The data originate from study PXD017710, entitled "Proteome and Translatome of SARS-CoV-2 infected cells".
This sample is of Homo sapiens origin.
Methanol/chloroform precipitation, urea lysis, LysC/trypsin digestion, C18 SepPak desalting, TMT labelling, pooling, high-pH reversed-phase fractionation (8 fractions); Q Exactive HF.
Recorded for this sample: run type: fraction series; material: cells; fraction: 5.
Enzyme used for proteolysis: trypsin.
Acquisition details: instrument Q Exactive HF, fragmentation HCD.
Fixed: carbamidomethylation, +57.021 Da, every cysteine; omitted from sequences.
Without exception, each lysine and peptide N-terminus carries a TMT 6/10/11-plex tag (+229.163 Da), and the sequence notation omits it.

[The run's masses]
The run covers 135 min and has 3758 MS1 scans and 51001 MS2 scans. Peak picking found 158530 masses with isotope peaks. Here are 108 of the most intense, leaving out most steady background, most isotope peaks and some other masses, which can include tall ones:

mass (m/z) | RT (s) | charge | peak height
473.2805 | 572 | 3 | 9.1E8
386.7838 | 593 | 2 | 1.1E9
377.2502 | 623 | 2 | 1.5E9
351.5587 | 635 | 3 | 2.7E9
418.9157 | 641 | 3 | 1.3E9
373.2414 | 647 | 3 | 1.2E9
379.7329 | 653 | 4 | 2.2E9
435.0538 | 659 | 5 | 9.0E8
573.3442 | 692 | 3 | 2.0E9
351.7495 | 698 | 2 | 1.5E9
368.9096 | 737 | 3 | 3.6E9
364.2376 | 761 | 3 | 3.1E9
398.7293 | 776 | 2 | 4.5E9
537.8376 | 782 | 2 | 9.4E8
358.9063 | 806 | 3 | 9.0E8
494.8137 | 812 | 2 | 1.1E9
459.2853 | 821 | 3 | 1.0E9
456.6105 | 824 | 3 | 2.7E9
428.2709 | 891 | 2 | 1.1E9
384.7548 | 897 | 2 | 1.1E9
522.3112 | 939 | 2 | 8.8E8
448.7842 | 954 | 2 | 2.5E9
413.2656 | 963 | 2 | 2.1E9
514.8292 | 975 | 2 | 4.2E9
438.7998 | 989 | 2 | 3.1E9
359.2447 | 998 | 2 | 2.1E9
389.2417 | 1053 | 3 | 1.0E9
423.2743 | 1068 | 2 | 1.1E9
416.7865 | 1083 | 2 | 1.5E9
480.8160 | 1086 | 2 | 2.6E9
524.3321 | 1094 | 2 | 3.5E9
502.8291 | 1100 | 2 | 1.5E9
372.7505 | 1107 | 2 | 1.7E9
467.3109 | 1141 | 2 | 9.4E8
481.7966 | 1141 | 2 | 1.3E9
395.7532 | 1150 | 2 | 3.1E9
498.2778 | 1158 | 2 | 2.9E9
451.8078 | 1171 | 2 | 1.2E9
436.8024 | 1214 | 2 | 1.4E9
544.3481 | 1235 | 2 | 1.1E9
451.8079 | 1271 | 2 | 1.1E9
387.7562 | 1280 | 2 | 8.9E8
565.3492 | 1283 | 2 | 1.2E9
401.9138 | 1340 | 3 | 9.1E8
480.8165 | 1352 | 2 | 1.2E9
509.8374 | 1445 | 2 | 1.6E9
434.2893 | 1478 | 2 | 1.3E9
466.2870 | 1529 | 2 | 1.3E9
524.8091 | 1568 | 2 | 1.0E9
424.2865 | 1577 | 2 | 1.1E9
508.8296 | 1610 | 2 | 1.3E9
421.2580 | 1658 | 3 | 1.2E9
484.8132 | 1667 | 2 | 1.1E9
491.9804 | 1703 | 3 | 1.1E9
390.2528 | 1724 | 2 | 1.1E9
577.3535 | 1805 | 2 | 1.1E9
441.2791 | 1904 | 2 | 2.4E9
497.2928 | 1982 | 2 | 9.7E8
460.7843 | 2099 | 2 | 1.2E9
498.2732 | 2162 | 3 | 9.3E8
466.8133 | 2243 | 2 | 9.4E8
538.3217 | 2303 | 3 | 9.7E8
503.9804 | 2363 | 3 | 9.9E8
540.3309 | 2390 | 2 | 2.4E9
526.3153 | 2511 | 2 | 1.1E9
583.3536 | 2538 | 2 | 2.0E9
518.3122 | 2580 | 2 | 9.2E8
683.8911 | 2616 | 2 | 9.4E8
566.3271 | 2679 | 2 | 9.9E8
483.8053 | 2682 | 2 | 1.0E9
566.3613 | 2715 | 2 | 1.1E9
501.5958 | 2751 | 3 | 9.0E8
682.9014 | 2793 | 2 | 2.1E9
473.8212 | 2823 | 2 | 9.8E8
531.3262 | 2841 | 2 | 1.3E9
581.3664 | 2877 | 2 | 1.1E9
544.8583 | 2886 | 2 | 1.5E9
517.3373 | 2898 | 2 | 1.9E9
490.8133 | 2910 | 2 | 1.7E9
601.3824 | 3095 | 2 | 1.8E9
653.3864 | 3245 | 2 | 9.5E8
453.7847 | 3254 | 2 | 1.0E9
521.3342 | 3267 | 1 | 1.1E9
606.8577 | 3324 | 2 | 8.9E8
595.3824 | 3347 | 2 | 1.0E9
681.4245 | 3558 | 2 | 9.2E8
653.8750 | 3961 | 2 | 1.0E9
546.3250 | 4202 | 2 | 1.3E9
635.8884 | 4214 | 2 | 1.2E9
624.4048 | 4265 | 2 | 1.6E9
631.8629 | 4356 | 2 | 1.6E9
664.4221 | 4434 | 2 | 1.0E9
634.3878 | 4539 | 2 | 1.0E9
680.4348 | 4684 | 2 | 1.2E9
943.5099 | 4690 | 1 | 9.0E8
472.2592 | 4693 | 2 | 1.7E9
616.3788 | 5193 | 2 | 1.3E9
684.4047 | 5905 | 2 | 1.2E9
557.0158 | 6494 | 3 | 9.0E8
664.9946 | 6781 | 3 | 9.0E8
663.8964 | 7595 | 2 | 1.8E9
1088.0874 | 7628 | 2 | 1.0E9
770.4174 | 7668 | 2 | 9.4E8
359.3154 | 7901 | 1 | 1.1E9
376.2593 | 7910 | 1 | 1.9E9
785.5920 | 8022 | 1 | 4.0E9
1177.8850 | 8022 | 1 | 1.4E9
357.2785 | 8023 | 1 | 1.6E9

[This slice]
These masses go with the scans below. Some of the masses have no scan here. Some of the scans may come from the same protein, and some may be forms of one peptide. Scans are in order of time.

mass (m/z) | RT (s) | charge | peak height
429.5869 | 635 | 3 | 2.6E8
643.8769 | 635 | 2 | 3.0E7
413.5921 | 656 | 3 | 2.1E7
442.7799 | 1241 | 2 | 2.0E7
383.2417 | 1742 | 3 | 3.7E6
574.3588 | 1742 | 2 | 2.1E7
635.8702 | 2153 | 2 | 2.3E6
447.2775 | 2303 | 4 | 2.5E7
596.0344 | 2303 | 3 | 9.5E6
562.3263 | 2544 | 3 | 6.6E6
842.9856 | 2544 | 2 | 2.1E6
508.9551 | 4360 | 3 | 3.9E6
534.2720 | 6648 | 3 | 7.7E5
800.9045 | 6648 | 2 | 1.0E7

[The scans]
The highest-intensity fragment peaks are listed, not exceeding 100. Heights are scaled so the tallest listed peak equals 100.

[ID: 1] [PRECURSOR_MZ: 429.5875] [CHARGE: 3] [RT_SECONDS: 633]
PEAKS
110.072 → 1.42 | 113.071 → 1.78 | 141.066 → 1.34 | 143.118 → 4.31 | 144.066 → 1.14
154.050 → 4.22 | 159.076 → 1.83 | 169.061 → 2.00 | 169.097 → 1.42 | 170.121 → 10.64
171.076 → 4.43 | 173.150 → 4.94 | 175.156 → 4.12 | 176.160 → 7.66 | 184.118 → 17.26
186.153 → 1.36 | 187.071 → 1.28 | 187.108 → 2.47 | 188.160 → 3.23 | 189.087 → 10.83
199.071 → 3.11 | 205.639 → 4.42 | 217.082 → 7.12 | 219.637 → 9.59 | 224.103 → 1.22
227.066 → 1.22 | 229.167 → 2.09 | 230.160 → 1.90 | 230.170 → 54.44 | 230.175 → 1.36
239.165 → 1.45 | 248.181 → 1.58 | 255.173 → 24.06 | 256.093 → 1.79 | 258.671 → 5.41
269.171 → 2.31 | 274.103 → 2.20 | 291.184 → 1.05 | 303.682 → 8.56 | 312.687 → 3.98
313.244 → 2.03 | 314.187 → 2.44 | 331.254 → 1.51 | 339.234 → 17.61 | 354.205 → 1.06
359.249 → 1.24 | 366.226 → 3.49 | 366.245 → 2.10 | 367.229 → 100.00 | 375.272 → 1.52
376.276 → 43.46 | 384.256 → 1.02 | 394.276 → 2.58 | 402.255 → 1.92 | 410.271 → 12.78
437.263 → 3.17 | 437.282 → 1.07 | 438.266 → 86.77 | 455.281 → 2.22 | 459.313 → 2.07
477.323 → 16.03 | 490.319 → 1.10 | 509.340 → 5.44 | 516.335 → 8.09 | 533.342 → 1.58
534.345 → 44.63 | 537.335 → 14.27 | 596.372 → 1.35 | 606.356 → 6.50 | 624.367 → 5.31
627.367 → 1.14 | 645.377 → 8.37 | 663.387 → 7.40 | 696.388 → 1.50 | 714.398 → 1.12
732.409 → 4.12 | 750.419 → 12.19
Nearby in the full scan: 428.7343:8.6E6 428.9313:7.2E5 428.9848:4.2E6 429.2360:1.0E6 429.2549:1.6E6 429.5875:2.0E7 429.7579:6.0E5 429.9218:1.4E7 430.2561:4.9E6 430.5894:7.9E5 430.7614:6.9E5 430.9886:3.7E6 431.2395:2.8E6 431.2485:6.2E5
Peptide matches:
  HAVSEGTK	confident, 99%
From: Histone H2B type 1-D (H2BC5, P58876) (or a close relative)
Assignments: 110.072 is H immonium | 141.066 is internal-GT-H2O | 159.076 is internal-GT | 169.061 is internal-EG-H2O | 169.097 is internal-VS-H2O | 184.118 is b1(2+) | 187.071 is internal-EG | 187.108 is internal-VS | 189.087 is internal-SE-CO | 199.071 is internal-SE-H2O | 217.082 is internal-SE | 219.637 is b2(2+) | 230.160 is y2-H2O(2+) | 230.170 is cleaved tag | 239.165 is y2(2+) | 256.093 is internal-SEG-H2O | 258.671 is y3-H2O(2+) | 269.171 is b3(2+) | 274.103 is internal-SEG | 303.682 is b4-H2O(2+) | 312.687 is b4(2+) | 339.234 is a1 | 359.249 is y1-NH3 | 367.229 is b1 | 376.276 is y1 | 410.271 is a2 | 438.266 is b2 | 459.313 is y2-H2O | 477.323 is y2 | 509.340 is a3 | 516.335 is y3-H2O | 534.345 is y3 | 537.335 is b3 | 596.372 is a4 | 606.356 is b4-H2O | 624.367 is b4 | 645.377 is y4-H2O | 663.387 is y4 | 732.409 is y5-H2O | 750.419 is y5

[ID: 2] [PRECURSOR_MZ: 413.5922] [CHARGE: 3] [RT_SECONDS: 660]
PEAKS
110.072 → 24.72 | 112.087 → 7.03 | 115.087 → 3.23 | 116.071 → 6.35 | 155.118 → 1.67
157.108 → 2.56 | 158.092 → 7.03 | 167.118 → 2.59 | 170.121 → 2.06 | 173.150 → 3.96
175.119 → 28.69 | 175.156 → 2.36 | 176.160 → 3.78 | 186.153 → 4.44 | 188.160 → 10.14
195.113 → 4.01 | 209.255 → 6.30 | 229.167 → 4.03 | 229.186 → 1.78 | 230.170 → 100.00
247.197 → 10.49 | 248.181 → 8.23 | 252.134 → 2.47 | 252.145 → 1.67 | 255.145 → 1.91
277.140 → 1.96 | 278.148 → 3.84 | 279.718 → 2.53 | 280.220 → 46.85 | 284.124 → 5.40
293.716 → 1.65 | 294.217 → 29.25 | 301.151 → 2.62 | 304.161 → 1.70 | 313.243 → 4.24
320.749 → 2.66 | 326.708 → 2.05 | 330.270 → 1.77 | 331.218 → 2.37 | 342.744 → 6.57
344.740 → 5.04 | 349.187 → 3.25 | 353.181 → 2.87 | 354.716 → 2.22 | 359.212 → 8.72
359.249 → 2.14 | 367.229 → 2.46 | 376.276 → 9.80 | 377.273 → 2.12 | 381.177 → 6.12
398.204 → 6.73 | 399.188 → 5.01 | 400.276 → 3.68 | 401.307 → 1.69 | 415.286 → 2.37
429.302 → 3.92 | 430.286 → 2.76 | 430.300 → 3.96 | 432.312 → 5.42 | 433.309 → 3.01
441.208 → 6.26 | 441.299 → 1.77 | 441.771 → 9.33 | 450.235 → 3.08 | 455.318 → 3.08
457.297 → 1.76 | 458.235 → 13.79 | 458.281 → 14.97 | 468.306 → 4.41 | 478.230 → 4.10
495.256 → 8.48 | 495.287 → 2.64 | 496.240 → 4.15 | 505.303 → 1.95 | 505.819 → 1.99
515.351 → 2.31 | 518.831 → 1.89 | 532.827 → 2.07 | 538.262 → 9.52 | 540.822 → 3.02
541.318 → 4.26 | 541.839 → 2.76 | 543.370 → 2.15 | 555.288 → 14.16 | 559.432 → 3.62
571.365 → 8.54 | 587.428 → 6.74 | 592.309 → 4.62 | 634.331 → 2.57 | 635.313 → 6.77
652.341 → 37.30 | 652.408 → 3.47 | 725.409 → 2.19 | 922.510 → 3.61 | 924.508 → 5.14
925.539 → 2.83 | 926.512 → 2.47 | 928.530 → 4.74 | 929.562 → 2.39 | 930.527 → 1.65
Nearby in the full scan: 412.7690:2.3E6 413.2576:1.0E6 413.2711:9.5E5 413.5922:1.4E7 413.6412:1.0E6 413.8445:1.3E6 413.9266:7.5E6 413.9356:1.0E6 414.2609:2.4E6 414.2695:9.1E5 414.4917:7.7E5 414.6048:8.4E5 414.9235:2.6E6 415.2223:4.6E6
Peptide matches:
  KPPPGER	confident, 99%
From: Serine/arginine repetitive matrix protein 2 (SRRM2, Q9UQ35)
Assignments: 112.087 is R-NH3 immonium | 157.108 is y1-H2O | 158.092 is y1-NH3 | 175.119 is y1 | 230.170 is cleaved tag | 252.134 is internal-PPG | 278.148 is y5(2+) | 284.124 is internal-PGE | 294.217 is b1(2+) | 304.161 is y2 | 342.744 is b2(2+) | 349.187 is internal-PPPG | 381.177 is internal-PPGE | 441.208 is y4-NH3 | 458.235 is y4 | 468.306 is b5(2+) | 478.230 is internal-PPPGE | 532.827 is b6(2+) | 538.262 is y5-NH3 | 555.288 is y5 | 559.432 is a1 | 587.428 is b1 | 634.331 is y6-H2O | 635.313 is y6-NH3 | 652.341 is y6

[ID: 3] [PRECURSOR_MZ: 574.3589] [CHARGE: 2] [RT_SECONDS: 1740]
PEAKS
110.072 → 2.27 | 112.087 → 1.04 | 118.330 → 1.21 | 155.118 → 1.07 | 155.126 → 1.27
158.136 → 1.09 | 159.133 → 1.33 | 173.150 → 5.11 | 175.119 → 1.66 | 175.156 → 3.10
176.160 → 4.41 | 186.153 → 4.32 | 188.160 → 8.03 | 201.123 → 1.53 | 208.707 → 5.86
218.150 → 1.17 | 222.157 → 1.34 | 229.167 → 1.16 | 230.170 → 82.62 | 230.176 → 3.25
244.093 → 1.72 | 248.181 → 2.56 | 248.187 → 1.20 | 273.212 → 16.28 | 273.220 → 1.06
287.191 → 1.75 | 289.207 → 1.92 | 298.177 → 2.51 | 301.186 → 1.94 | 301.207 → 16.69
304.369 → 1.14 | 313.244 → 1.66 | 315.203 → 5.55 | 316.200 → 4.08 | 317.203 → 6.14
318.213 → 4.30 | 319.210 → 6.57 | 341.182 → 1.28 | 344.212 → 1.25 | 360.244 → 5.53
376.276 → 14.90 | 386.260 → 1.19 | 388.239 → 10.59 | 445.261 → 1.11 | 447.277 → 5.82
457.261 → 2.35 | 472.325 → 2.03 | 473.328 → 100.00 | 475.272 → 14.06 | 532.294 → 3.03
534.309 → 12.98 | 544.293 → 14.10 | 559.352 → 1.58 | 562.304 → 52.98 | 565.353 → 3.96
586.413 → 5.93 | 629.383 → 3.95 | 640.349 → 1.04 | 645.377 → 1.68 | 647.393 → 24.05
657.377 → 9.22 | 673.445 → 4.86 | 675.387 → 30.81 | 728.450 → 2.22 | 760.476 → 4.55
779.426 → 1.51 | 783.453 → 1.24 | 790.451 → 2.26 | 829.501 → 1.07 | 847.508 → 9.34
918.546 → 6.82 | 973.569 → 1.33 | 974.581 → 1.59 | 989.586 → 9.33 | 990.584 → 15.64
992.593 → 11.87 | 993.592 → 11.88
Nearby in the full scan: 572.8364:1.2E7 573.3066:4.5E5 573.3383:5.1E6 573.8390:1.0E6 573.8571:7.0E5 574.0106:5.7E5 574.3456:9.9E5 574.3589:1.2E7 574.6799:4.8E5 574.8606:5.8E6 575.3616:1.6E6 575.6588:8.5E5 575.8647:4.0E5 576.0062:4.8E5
Peptide matches:
  ASSSLPK	confident, 99%
From: Leydig cell tumor 10 kDa protein homolog (C19orf53, Q9UNZ5) (or a close relative)
Assignments: 201.123 is internal-SL | 230.170 is cleaved tag | 273.212 is a1 | 298.177 is internal-SLP | 301.207 is b1 | 360.244 is a2 | 376.276 is y1 | 388.239 is b2 | 447.277 is a3 | 457.261 is b3-H2O | 473.328 is y2 | 475.272 is b3 | 534.309 is a4 | 544.293 is b4-H2O | 562.304 is b4 | 565.353 is precursor-H2O(2+) | 586.413 is y3 | 647.393 is a5 | 657.377 is b5-H2O | 673.445 is y4 | 675.387 is b5 | 760.476 is y5 | 829.501 is y6-H2O | 847.508 is y6

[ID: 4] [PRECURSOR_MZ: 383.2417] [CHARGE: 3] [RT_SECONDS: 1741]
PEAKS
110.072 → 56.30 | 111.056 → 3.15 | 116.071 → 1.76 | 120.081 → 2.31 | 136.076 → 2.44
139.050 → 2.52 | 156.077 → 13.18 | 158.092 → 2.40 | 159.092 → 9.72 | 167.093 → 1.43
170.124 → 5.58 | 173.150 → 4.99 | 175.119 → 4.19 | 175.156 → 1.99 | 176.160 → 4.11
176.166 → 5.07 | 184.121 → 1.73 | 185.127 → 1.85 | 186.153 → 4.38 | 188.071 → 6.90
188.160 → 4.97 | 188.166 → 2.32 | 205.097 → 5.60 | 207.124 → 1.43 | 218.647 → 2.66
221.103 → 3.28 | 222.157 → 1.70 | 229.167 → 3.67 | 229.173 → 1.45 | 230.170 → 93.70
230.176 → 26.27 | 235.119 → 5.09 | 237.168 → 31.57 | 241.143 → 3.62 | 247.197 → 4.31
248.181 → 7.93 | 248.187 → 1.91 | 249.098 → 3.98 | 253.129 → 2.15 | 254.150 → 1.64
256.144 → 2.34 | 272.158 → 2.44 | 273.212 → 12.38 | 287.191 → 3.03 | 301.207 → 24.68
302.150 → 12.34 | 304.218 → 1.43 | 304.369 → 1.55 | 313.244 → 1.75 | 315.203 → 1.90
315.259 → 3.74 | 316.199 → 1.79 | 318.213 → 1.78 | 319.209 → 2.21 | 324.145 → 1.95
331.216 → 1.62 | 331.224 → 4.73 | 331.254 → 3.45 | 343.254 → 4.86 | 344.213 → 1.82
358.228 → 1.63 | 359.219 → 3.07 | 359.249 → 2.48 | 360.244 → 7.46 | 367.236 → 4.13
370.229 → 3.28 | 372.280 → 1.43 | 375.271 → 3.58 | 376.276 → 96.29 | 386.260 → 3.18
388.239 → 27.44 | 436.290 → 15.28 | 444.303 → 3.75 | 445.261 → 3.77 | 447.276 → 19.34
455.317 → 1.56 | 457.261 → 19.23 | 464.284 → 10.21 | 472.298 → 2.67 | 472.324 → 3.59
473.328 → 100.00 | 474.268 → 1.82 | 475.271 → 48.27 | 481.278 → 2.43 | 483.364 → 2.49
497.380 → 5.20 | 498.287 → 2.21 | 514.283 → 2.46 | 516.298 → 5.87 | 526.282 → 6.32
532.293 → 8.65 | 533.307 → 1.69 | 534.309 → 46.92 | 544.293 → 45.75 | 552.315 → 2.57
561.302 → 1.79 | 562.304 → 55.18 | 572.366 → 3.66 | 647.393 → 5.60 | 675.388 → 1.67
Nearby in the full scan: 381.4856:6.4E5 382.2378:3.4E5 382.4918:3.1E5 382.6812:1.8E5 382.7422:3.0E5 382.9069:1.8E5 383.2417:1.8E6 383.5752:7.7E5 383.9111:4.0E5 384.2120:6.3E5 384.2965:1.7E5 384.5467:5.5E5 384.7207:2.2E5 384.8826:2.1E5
The same neutral mass as scan 3, at another charge and at about the same time. The peaks in common include that scan's b1, b2, b3, b4, b5, y1 and y2.
Peptide matches:
  ASSSLPK	fairly confident, 95%
From: Leydig cell tumor 10 kDa protein homolog (C19orf53, Q9UNZ5) (or a close relative)
Assignments: 230.170 is cleaved tag | 237.168 is y2(2+) | 273.212 is a1 | 301.207 is b1 | 359.249 is y1-NH3 | 360.244 is a2 | 370.229 is b2-H2O | 376.276 is y1 | 388.239 is b2 | 447.276 is a3 | 455.317 is y2-H2O | 457.261 is b3-H2O | 473.328 is y2 | 475.271 is b3 | 534.309 is a4 | 544.293 is b4-H2O | 562.304 is b4 | 647.393 is a5 | 675.388 is b5

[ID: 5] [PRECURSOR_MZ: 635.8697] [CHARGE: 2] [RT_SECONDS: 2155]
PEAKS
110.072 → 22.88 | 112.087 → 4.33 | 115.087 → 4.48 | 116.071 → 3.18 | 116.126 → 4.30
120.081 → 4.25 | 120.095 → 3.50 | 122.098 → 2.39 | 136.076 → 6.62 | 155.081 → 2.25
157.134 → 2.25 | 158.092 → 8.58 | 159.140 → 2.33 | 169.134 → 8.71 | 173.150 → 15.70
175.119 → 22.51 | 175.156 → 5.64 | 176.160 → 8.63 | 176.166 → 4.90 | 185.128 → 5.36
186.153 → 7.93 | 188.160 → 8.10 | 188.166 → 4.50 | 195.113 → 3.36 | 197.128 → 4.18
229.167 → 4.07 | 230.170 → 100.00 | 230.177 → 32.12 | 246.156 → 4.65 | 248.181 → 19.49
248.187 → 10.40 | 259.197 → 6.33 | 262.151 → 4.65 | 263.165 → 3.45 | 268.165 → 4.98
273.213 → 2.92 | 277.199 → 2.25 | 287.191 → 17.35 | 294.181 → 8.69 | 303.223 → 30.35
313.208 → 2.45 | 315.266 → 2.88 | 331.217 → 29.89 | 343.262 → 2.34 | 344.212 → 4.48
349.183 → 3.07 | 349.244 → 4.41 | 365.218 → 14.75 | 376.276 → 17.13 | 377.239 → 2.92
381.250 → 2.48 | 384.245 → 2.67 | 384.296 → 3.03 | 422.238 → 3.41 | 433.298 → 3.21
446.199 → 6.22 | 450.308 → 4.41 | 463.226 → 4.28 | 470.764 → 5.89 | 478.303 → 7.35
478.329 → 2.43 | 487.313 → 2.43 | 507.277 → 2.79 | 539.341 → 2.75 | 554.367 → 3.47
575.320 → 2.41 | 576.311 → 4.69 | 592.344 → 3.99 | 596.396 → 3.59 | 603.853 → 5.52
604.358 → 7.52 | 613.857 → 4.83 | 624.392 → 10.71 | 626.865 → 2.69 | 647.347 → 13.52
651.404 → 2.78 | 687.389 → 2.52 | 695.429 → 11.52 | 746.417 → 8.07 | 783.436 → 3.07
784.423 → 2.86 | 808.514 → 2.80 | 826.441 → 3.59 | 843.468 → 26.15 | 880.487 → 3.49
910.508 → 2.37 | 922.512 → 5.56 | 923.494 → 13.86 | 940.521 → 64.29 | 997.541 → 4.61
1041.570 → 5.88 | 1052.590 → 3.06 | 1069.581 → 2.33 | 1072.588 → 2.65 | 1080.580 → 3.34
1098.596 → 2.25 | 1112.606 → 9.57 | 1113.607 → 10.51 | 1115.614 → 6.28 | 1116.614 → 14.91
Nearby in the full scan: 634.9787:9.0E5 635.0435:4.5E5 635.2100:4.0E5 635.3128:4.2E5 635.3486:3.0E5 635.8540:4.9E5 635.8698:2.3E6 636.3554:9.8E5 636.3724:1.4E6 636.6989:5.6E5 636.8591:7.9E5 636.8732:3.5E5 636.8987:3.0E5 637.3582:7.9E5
Peptide matches:
  TPPVALNSSR	confident, 99%
From: Serine/arginine repetitive matrix protein 2 (SRRM2, Q9UQ35)
Assignments: 112.087 is R-NH3 immonium | 158.092 is y1-NH3 | 175.119 is y1 | 230.170 is cleaved tag | 262.151 is y2 | 268.165 is internal-PVA | 294.181 is internal-PPV | 303.223 is a1 | 331.217 is b1 | 349.183 is y3 | 365.218 is internal-PPVA | 381.250 is internal-PVAL | 422.238 is y8(2+) | 446.199 is y4-NH3 | 463.226 is y4 | 470.764 is y9(2+) | 478.303 is internal-PPVAL | 576.311 is y5 | 592.344 is internal-PPVALN | 596.396 is a4 | 624.392 is b4 | 626.865 is precursor-H2O(2+) | 647.347 is y6 | 695.429 is b5 | 746.417 is y7 | 808.514 is b6 | 826.441 is y8-NH3 | 843.468 is y8 | 922.512 is y9-H2O | 923.494 is y9-NH3 | 940.521 is y9

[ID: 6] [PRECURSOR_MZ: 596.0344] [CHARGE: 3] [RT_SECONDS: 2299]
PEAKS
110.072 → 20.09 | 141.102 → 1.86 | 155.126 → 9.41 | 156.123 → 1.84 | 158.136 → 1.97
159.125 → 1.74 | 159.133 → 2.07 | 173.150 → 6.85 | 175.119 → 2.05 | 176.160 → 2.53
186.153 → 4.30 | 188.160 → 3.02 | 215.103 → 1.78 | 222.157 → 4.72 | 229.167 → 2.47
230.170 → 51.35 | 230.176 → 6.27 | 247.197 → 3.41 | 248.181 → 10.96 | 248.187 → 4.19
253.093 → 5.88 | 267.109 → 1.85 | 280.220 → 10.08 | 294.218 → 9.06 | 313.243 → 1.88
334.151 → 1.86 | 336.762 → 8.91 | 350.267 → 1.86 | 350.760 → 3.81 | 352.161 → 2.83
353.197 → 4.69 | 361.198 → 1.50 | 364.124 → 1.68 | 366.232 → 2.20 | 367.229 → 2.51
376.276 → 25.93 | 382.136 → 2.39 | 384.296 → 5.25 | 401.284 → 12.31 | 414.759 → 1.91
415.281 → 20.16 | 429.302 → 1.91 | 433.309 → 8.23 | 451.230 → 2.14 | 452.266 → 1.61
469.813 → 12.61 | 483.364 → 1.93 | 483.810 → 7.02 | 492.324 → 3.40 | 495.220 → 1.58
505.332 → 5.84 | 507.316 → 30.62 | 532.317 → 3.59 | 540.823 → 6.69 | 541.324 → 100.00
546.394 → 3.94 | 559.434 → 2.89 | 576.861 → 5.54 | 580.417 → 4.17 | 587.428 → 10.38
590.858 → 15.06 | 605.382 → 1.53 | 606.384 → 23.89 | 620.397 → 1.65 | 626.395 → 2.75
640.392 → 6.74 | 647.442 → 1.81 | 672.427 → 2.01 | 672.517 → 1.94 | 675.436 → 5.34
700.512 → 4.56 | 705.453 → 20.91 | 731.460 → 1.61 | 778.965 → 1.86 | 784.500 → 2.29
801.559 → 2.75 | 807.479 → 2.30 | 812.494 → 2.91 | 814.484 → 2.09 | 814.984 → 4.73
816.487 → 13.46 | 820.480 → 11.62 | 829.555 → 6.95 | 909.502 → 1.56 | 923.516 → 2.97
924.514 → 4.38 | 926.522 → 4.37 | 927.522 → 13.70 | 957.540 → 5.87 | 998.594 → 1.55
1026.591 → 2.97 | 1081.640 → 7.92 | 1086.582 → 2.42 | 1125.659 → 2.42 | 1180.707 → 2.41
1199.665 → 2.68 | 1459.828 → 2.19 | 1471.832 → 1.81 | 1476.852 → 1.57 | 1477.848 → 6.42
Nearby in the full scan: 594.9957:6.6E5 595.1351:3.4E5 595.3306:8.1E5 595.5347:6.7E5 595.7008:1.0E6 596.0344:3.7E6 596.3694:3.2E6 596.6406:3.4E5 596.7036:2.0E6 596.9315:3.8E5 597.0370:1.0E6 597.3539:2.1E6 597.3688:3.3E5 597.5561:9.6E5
Peptide matches:
  KIEHDVVMK	confident, 99%
From: Leydig cell tumor 10 kDa protein homolog (C19orf53, Q9UNZ5)
Assignments: 110.072 is H immonium | 215.103 is internal-DV | 230.170 is cleaved tag | 253.093 is internal-HD | 267.109 is internal-EH | 294.218 is b1(2+) | 350.760 is b2(2+) | 352.161 is internal-HDV | 364.124 is internal-EHD-H2O | 376.276 is y1 | 382.136 is internal-EHD | 415.281 is b3(2+) | 451.230 is internal-HDVV | 483.810 is b4(2+) | 495.220 is internal-IEHD | 507.316 is y2 | 532.317 is b5-H2O(2+) | 541.324 is b5(2+) | 559.434 is a1 | 587.428 is b1 | 590.858 is b6(2+) | 606.384 is y3 | 640.392 is b7(2+) | 672.517 is a2 | 700.512 is b2 | 705.453 is y4 | 801.559 is a3 | 820.480 is y5 | 829.555 is b3 | 957.540 is y6 | 1081.640 is b5 | 1086.582 is y7 | 1180.707 is b6 | 1199.665 is y8

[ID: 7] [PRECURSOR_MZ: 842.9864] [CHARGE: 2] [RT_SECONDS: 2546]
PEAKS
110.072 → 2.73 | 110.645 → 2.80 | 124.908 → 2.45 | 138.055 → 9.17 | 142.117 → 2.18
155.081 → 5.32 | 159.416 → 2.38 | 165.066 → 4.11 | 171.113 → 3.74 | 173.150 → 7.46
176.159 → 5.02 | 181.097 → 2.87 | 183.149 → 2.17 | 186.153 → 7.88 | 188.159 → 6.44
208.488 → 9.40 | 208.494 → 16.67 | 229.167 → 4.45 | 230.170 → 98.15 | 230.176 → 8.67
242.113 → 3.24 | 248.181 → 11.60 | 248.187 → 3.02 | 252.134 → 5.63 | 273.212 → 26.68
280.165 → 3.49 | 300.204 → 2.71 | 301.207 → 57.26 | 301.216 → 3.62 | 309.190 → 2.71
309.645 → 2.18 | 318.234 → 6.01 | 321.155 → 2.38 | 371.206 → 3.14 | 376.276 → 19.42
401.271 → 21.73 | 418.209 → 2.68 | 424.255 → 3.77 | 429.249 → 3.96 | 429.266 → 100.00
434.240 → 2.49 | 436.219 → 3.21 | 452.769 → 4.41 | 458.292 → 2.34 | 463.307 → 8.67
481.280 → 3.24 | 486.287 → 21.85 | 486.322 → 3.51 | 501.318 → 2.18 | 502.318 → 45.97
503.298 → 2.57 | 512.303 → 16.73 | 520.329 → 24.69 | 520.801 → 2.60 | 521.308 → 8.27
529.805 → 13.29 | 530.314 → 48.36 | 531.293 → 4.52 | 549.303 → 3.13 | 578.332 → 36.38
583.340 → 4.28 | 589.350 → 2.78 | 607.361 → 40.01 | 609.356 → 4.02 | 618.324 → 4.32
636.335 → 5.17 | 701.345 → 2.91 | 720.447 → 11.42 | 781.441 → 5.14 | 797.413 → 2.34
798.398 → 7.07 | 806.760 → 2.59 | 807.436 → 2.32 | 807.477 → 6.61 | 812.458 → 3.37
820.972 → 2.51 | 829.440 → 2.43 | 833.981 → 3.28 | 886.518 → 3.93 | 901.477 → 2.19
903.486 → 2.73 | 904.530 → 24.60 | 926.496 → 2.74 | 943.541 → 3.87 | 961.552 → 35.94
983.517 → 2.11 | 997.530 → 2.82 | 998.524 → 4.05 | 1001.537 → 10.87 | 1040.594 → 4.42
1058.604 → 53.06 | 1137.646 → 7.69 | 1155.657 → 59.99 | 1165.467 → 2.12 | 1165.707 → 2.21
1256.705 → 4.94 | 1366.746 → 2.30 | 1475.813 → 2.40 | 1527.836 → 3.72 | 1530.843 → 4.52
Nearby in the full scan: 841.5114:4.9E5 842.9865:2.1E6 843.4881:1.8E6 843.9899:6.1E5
Peptide matches:
  AQTPPGPSLSGSK	confident, 99%
From: Serine/arginine repetitive matrix protein 2 (SRRM2, Q9UQ35)
Assignments: 155.081 is internal-PG | 230.170 is cleaved tag | 242.113 is internal-GPS | 252.134 is internal-PPG | 273.212 is a1 | 301.207 is b1 | 376.276 is y1 | 401.271 is a2 | 429.266 is b2 | 436.219 is internal-PPGPS | 452.769 is y7(2+) | 463.307 is y2 | 481.280 is y8(2+) | 502.318 is a3 | 503.298 is y3-NH3 | 512.303 is b3-H2O | 520.329 is y3 | 520.801 is y9-H2O(2+) | 529.805 is y9(2+) | 530.314 is b3 | 549.303 is internal-PPGPSL | 578.332 is y10(2+) | 589.350 is y4-H2O | 607.361 is y4 | 609.356 is b4-H2O | 720.447 is y5 | 781.441 is b6 | 807.477 is y6 | 833.981 is precursor-H2O(2+) | 886.518 is y7-H2O | 904.530 is y7 | 943.541 is y8-H2O | 961.552 is y8 | 1040.594 is y9-H2O | 1058.604 is y9 | 1137.646 is y10-H2O | 1155.657 is y10 | 1256.705 is y11 | 1366.746 is y12-H2O

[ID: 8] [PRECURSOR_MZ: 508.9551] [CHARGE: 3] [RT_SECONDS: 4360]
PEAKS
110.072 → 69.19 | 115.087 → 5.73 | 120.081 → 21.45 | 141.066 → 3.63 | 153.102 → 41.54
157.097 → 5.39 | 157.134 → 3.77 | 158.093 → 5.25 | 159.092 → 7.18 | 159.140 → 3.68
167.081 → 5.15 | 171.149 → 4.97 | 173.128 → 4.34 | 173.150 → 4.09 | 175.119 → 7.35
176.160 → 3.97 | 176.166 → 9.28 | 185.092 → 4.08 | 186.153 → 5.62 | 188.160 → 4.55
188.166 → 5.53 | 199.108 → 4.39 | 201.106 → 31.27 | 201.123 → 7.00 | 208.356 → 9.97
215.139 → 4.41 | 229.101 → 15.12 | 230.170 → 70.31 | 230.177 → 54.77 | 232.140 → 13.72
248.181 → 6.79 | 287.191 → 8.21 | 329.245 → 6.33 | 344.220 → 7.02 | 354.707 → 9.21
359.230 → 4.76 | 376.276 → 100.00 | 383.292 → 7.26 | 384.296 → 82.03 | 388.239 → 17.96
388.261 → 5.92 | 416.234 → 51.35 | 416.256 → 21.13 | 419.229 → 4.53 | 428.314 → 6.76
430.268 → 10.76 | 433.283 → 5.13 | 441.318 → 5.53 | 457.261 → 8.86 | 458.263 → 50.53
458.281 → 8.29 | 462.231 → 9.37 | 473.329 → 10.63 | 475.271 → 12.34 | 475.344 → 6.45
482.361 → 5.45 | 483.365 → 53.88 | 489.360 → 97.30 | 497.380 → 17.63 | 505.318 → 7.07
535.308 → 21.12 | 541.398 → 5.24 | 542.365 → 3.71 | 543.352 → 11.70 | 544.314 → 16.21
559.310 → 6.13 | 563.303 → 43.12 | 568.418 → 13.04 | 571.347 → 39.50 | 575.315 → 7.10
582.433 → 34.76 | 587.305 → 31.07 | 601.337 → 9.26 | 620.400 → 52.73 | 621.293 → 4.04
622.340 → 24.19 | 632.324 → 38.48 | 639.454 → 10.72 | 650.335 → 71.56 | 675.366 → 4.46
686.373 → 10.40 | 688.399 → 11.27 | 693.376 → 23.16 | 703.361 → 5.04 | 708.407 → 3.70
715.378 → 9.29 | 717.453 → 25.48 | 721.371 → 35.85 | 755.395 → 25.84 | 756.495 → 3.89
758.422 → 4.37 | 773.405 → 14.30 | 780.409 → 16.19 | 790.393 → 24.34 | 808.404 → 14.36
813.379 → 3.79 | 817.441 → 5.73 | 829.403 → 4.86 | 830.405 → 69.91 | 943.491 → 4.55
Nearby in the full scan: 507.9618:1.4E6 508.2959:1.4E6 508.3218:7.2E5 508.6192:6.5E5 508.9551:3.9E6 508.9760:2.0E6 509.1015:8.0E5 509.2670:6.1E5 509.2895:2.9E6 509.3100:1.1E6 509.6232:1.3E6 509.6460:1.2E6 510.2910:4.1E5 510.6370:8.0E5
Peptide matches:
  GEFSASPMLK	confident, 99%
From: Serine/arginine repetitive matrix protein 2 (SRRM2, Q9UQ35)
Assignments: 120.081 is F immonium | 230.170 is cleaved tag | 287.191 is b1 | 359.230 is y4(2+) | 376.276 is y1 | 388.239 is a2 | 416.234 is b2 | 489.360 is y2 | 535.308 is a3 | 563.303 is b3 | 620.400 is y3 | 622.340 is a4 | 632.324 is b4-H2O | 650.335 is b4 | 693.376 is a5 | 703.361 is b5-H2O | 717.453 is y4 | 721.371 is b5 | 780.409 is a6 | 790.393 is b6-H2O | 808.404 is b6

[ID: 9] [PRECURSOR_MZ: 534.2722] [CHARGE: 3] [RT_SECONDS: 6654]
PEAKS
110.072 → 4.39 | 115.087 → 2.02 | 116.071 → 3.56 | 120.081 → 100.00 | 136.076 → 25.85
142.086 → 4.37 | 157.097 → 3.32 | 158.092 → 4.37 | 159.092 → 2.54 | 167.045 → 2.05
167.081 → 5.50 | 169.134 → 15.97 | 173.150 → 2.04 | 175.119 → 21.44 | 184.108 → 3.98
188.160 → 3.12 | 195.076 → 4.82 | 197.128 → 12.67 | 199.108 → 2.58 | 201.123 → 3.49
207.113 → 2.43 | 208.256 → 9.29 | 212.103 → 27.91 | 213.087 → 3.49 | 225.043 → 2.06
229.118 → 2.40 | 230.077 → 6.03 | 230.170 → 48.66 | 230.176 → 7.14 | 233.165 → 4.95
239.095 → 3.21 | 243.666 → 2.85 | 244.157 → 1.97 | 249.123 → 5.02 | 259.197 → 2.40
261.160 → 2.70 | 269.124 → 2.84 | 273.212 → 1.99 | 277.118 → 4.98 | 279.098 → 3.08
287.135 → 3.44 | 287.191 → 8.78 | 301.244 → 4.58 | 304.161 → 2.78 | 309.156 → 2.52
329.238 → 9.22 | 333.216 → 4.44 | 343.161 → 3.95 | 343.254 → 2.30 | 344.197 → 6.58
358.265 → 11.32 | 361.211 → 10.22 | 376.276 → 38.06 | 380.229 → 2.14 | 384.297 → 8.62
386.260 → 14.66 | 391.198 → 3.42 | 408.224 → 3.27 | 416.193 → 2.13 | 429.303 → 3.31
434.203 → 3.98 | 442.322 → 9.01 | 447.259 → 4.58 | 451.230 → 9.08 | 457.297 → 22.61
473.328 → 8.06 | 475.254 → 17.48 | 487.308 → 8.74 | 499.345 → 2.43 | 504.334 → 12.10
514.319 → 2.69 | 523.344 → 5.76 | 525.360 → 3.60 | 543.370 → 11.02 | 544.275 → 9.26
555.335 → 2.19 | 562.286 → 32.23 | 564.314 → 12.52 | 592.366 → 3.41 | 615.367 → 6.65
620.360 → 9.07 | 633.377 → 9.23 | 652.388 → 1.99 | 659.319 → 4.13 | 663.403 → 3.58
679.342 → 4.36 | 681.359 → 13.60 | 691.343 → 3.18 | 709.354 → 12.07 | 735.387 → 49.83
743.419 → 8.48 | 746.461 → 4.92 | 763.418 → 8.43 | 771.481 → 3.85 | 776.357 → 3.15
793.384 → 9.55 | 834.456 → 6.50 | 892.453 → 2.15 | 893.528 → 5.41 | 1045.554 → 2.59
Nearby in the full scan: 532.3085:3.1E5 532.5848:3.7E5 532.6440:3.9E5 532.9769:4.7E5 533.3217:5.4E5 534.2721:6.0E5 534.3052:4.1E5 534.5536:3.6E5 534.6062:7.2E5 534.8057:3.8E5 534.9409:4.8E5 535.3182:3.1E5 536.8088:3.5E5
Peptide matches:
  MNSFVNDIFER	confident, 99%
From: Histone H2B type 1-D (H2BC5, P58876) (or a close relative)
Assignments: 120.081 is F immonium | 158.092 is y1-NH3 | 175.119 is y1 | 230.170 is cleaved tag | 287.135 is y2-NH3 | 304.161 is y2 | 333.216 is a1 | 343.161 is internal-NDI | 361.211 is b1 | 434.203 is y3-NH3 | 447.259 is a2 | 451.230 is y3 | 475.254 is b2 | 544.275 is b3-H2O | 562.286 is b3 | 564.314 is y4 | 679.342 is y5 | 681.359 is a4 | 691.343 is b4-H2O | 709.354 is b4 | 776.357 is y6-NH3 | 793.384 is y6 | 892.453 is y7

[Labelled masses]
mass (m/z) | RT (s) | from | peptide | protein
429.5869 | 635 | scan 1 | HAVSEGTK | H2BC5 (or a close relative)
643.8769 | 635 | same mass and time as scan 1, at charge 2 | HAVSEGTK | H2BC5 (or a close relative)
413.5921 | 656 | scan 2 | KPPPGER | SRRM2
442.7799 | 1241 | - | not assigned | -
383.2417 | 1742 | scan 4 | ASSSLPK | C19orf53 (or a close relative)
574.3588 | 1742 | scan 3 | ASSSLPK | C19orf53 (or a close relative)
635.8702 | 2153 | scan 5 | TPPVALNSSR | SRRM2
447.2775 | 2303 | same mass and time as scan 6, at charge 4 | KIEHDVVMK | C19orf53
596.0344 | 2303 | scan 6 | KIEHDVVMK | C19orf53
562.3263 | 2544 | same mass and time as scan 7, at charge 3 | AQTPPGPSLSGSK | SRRM2
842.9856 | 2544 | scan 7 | AQTPPGPSLSGSK | SRRM2
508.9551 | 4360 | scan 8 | GEFSASPMLK | SRRM2
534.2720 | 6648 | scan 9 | MNSFVNDIFER | H2BC5 (or a close relative)
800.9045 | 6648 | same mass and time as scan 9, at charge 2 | MNSFVNDIFER | H2BC5 (or a close relative)

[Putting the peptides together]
- Scans 1 and 9: 2 peptides of Histone H2B type 1-D (H2BC5, P58876). These scans cover residues 63-73 and 110-117 of its 126 residues. Each could also come from a close relative.
- Scans 2, 5, 7 and 8: 4 peptides of Serine/arginine repetitive matrix protein 2 (SRRM2, Q9UQ35). These scans cover residues 1001-1013, 1119-1128, 2104-2113 and 2667-2673 of its 2752 residues.
- Scans 3, 4 and 6: 2 peptides of Leydig cell tumor 10 kDa protein homolog (C19orf53, Q9UNZ5). These scans cover residues 60-75 of its 99 residues. 1 of the peptides could also come from a close relative.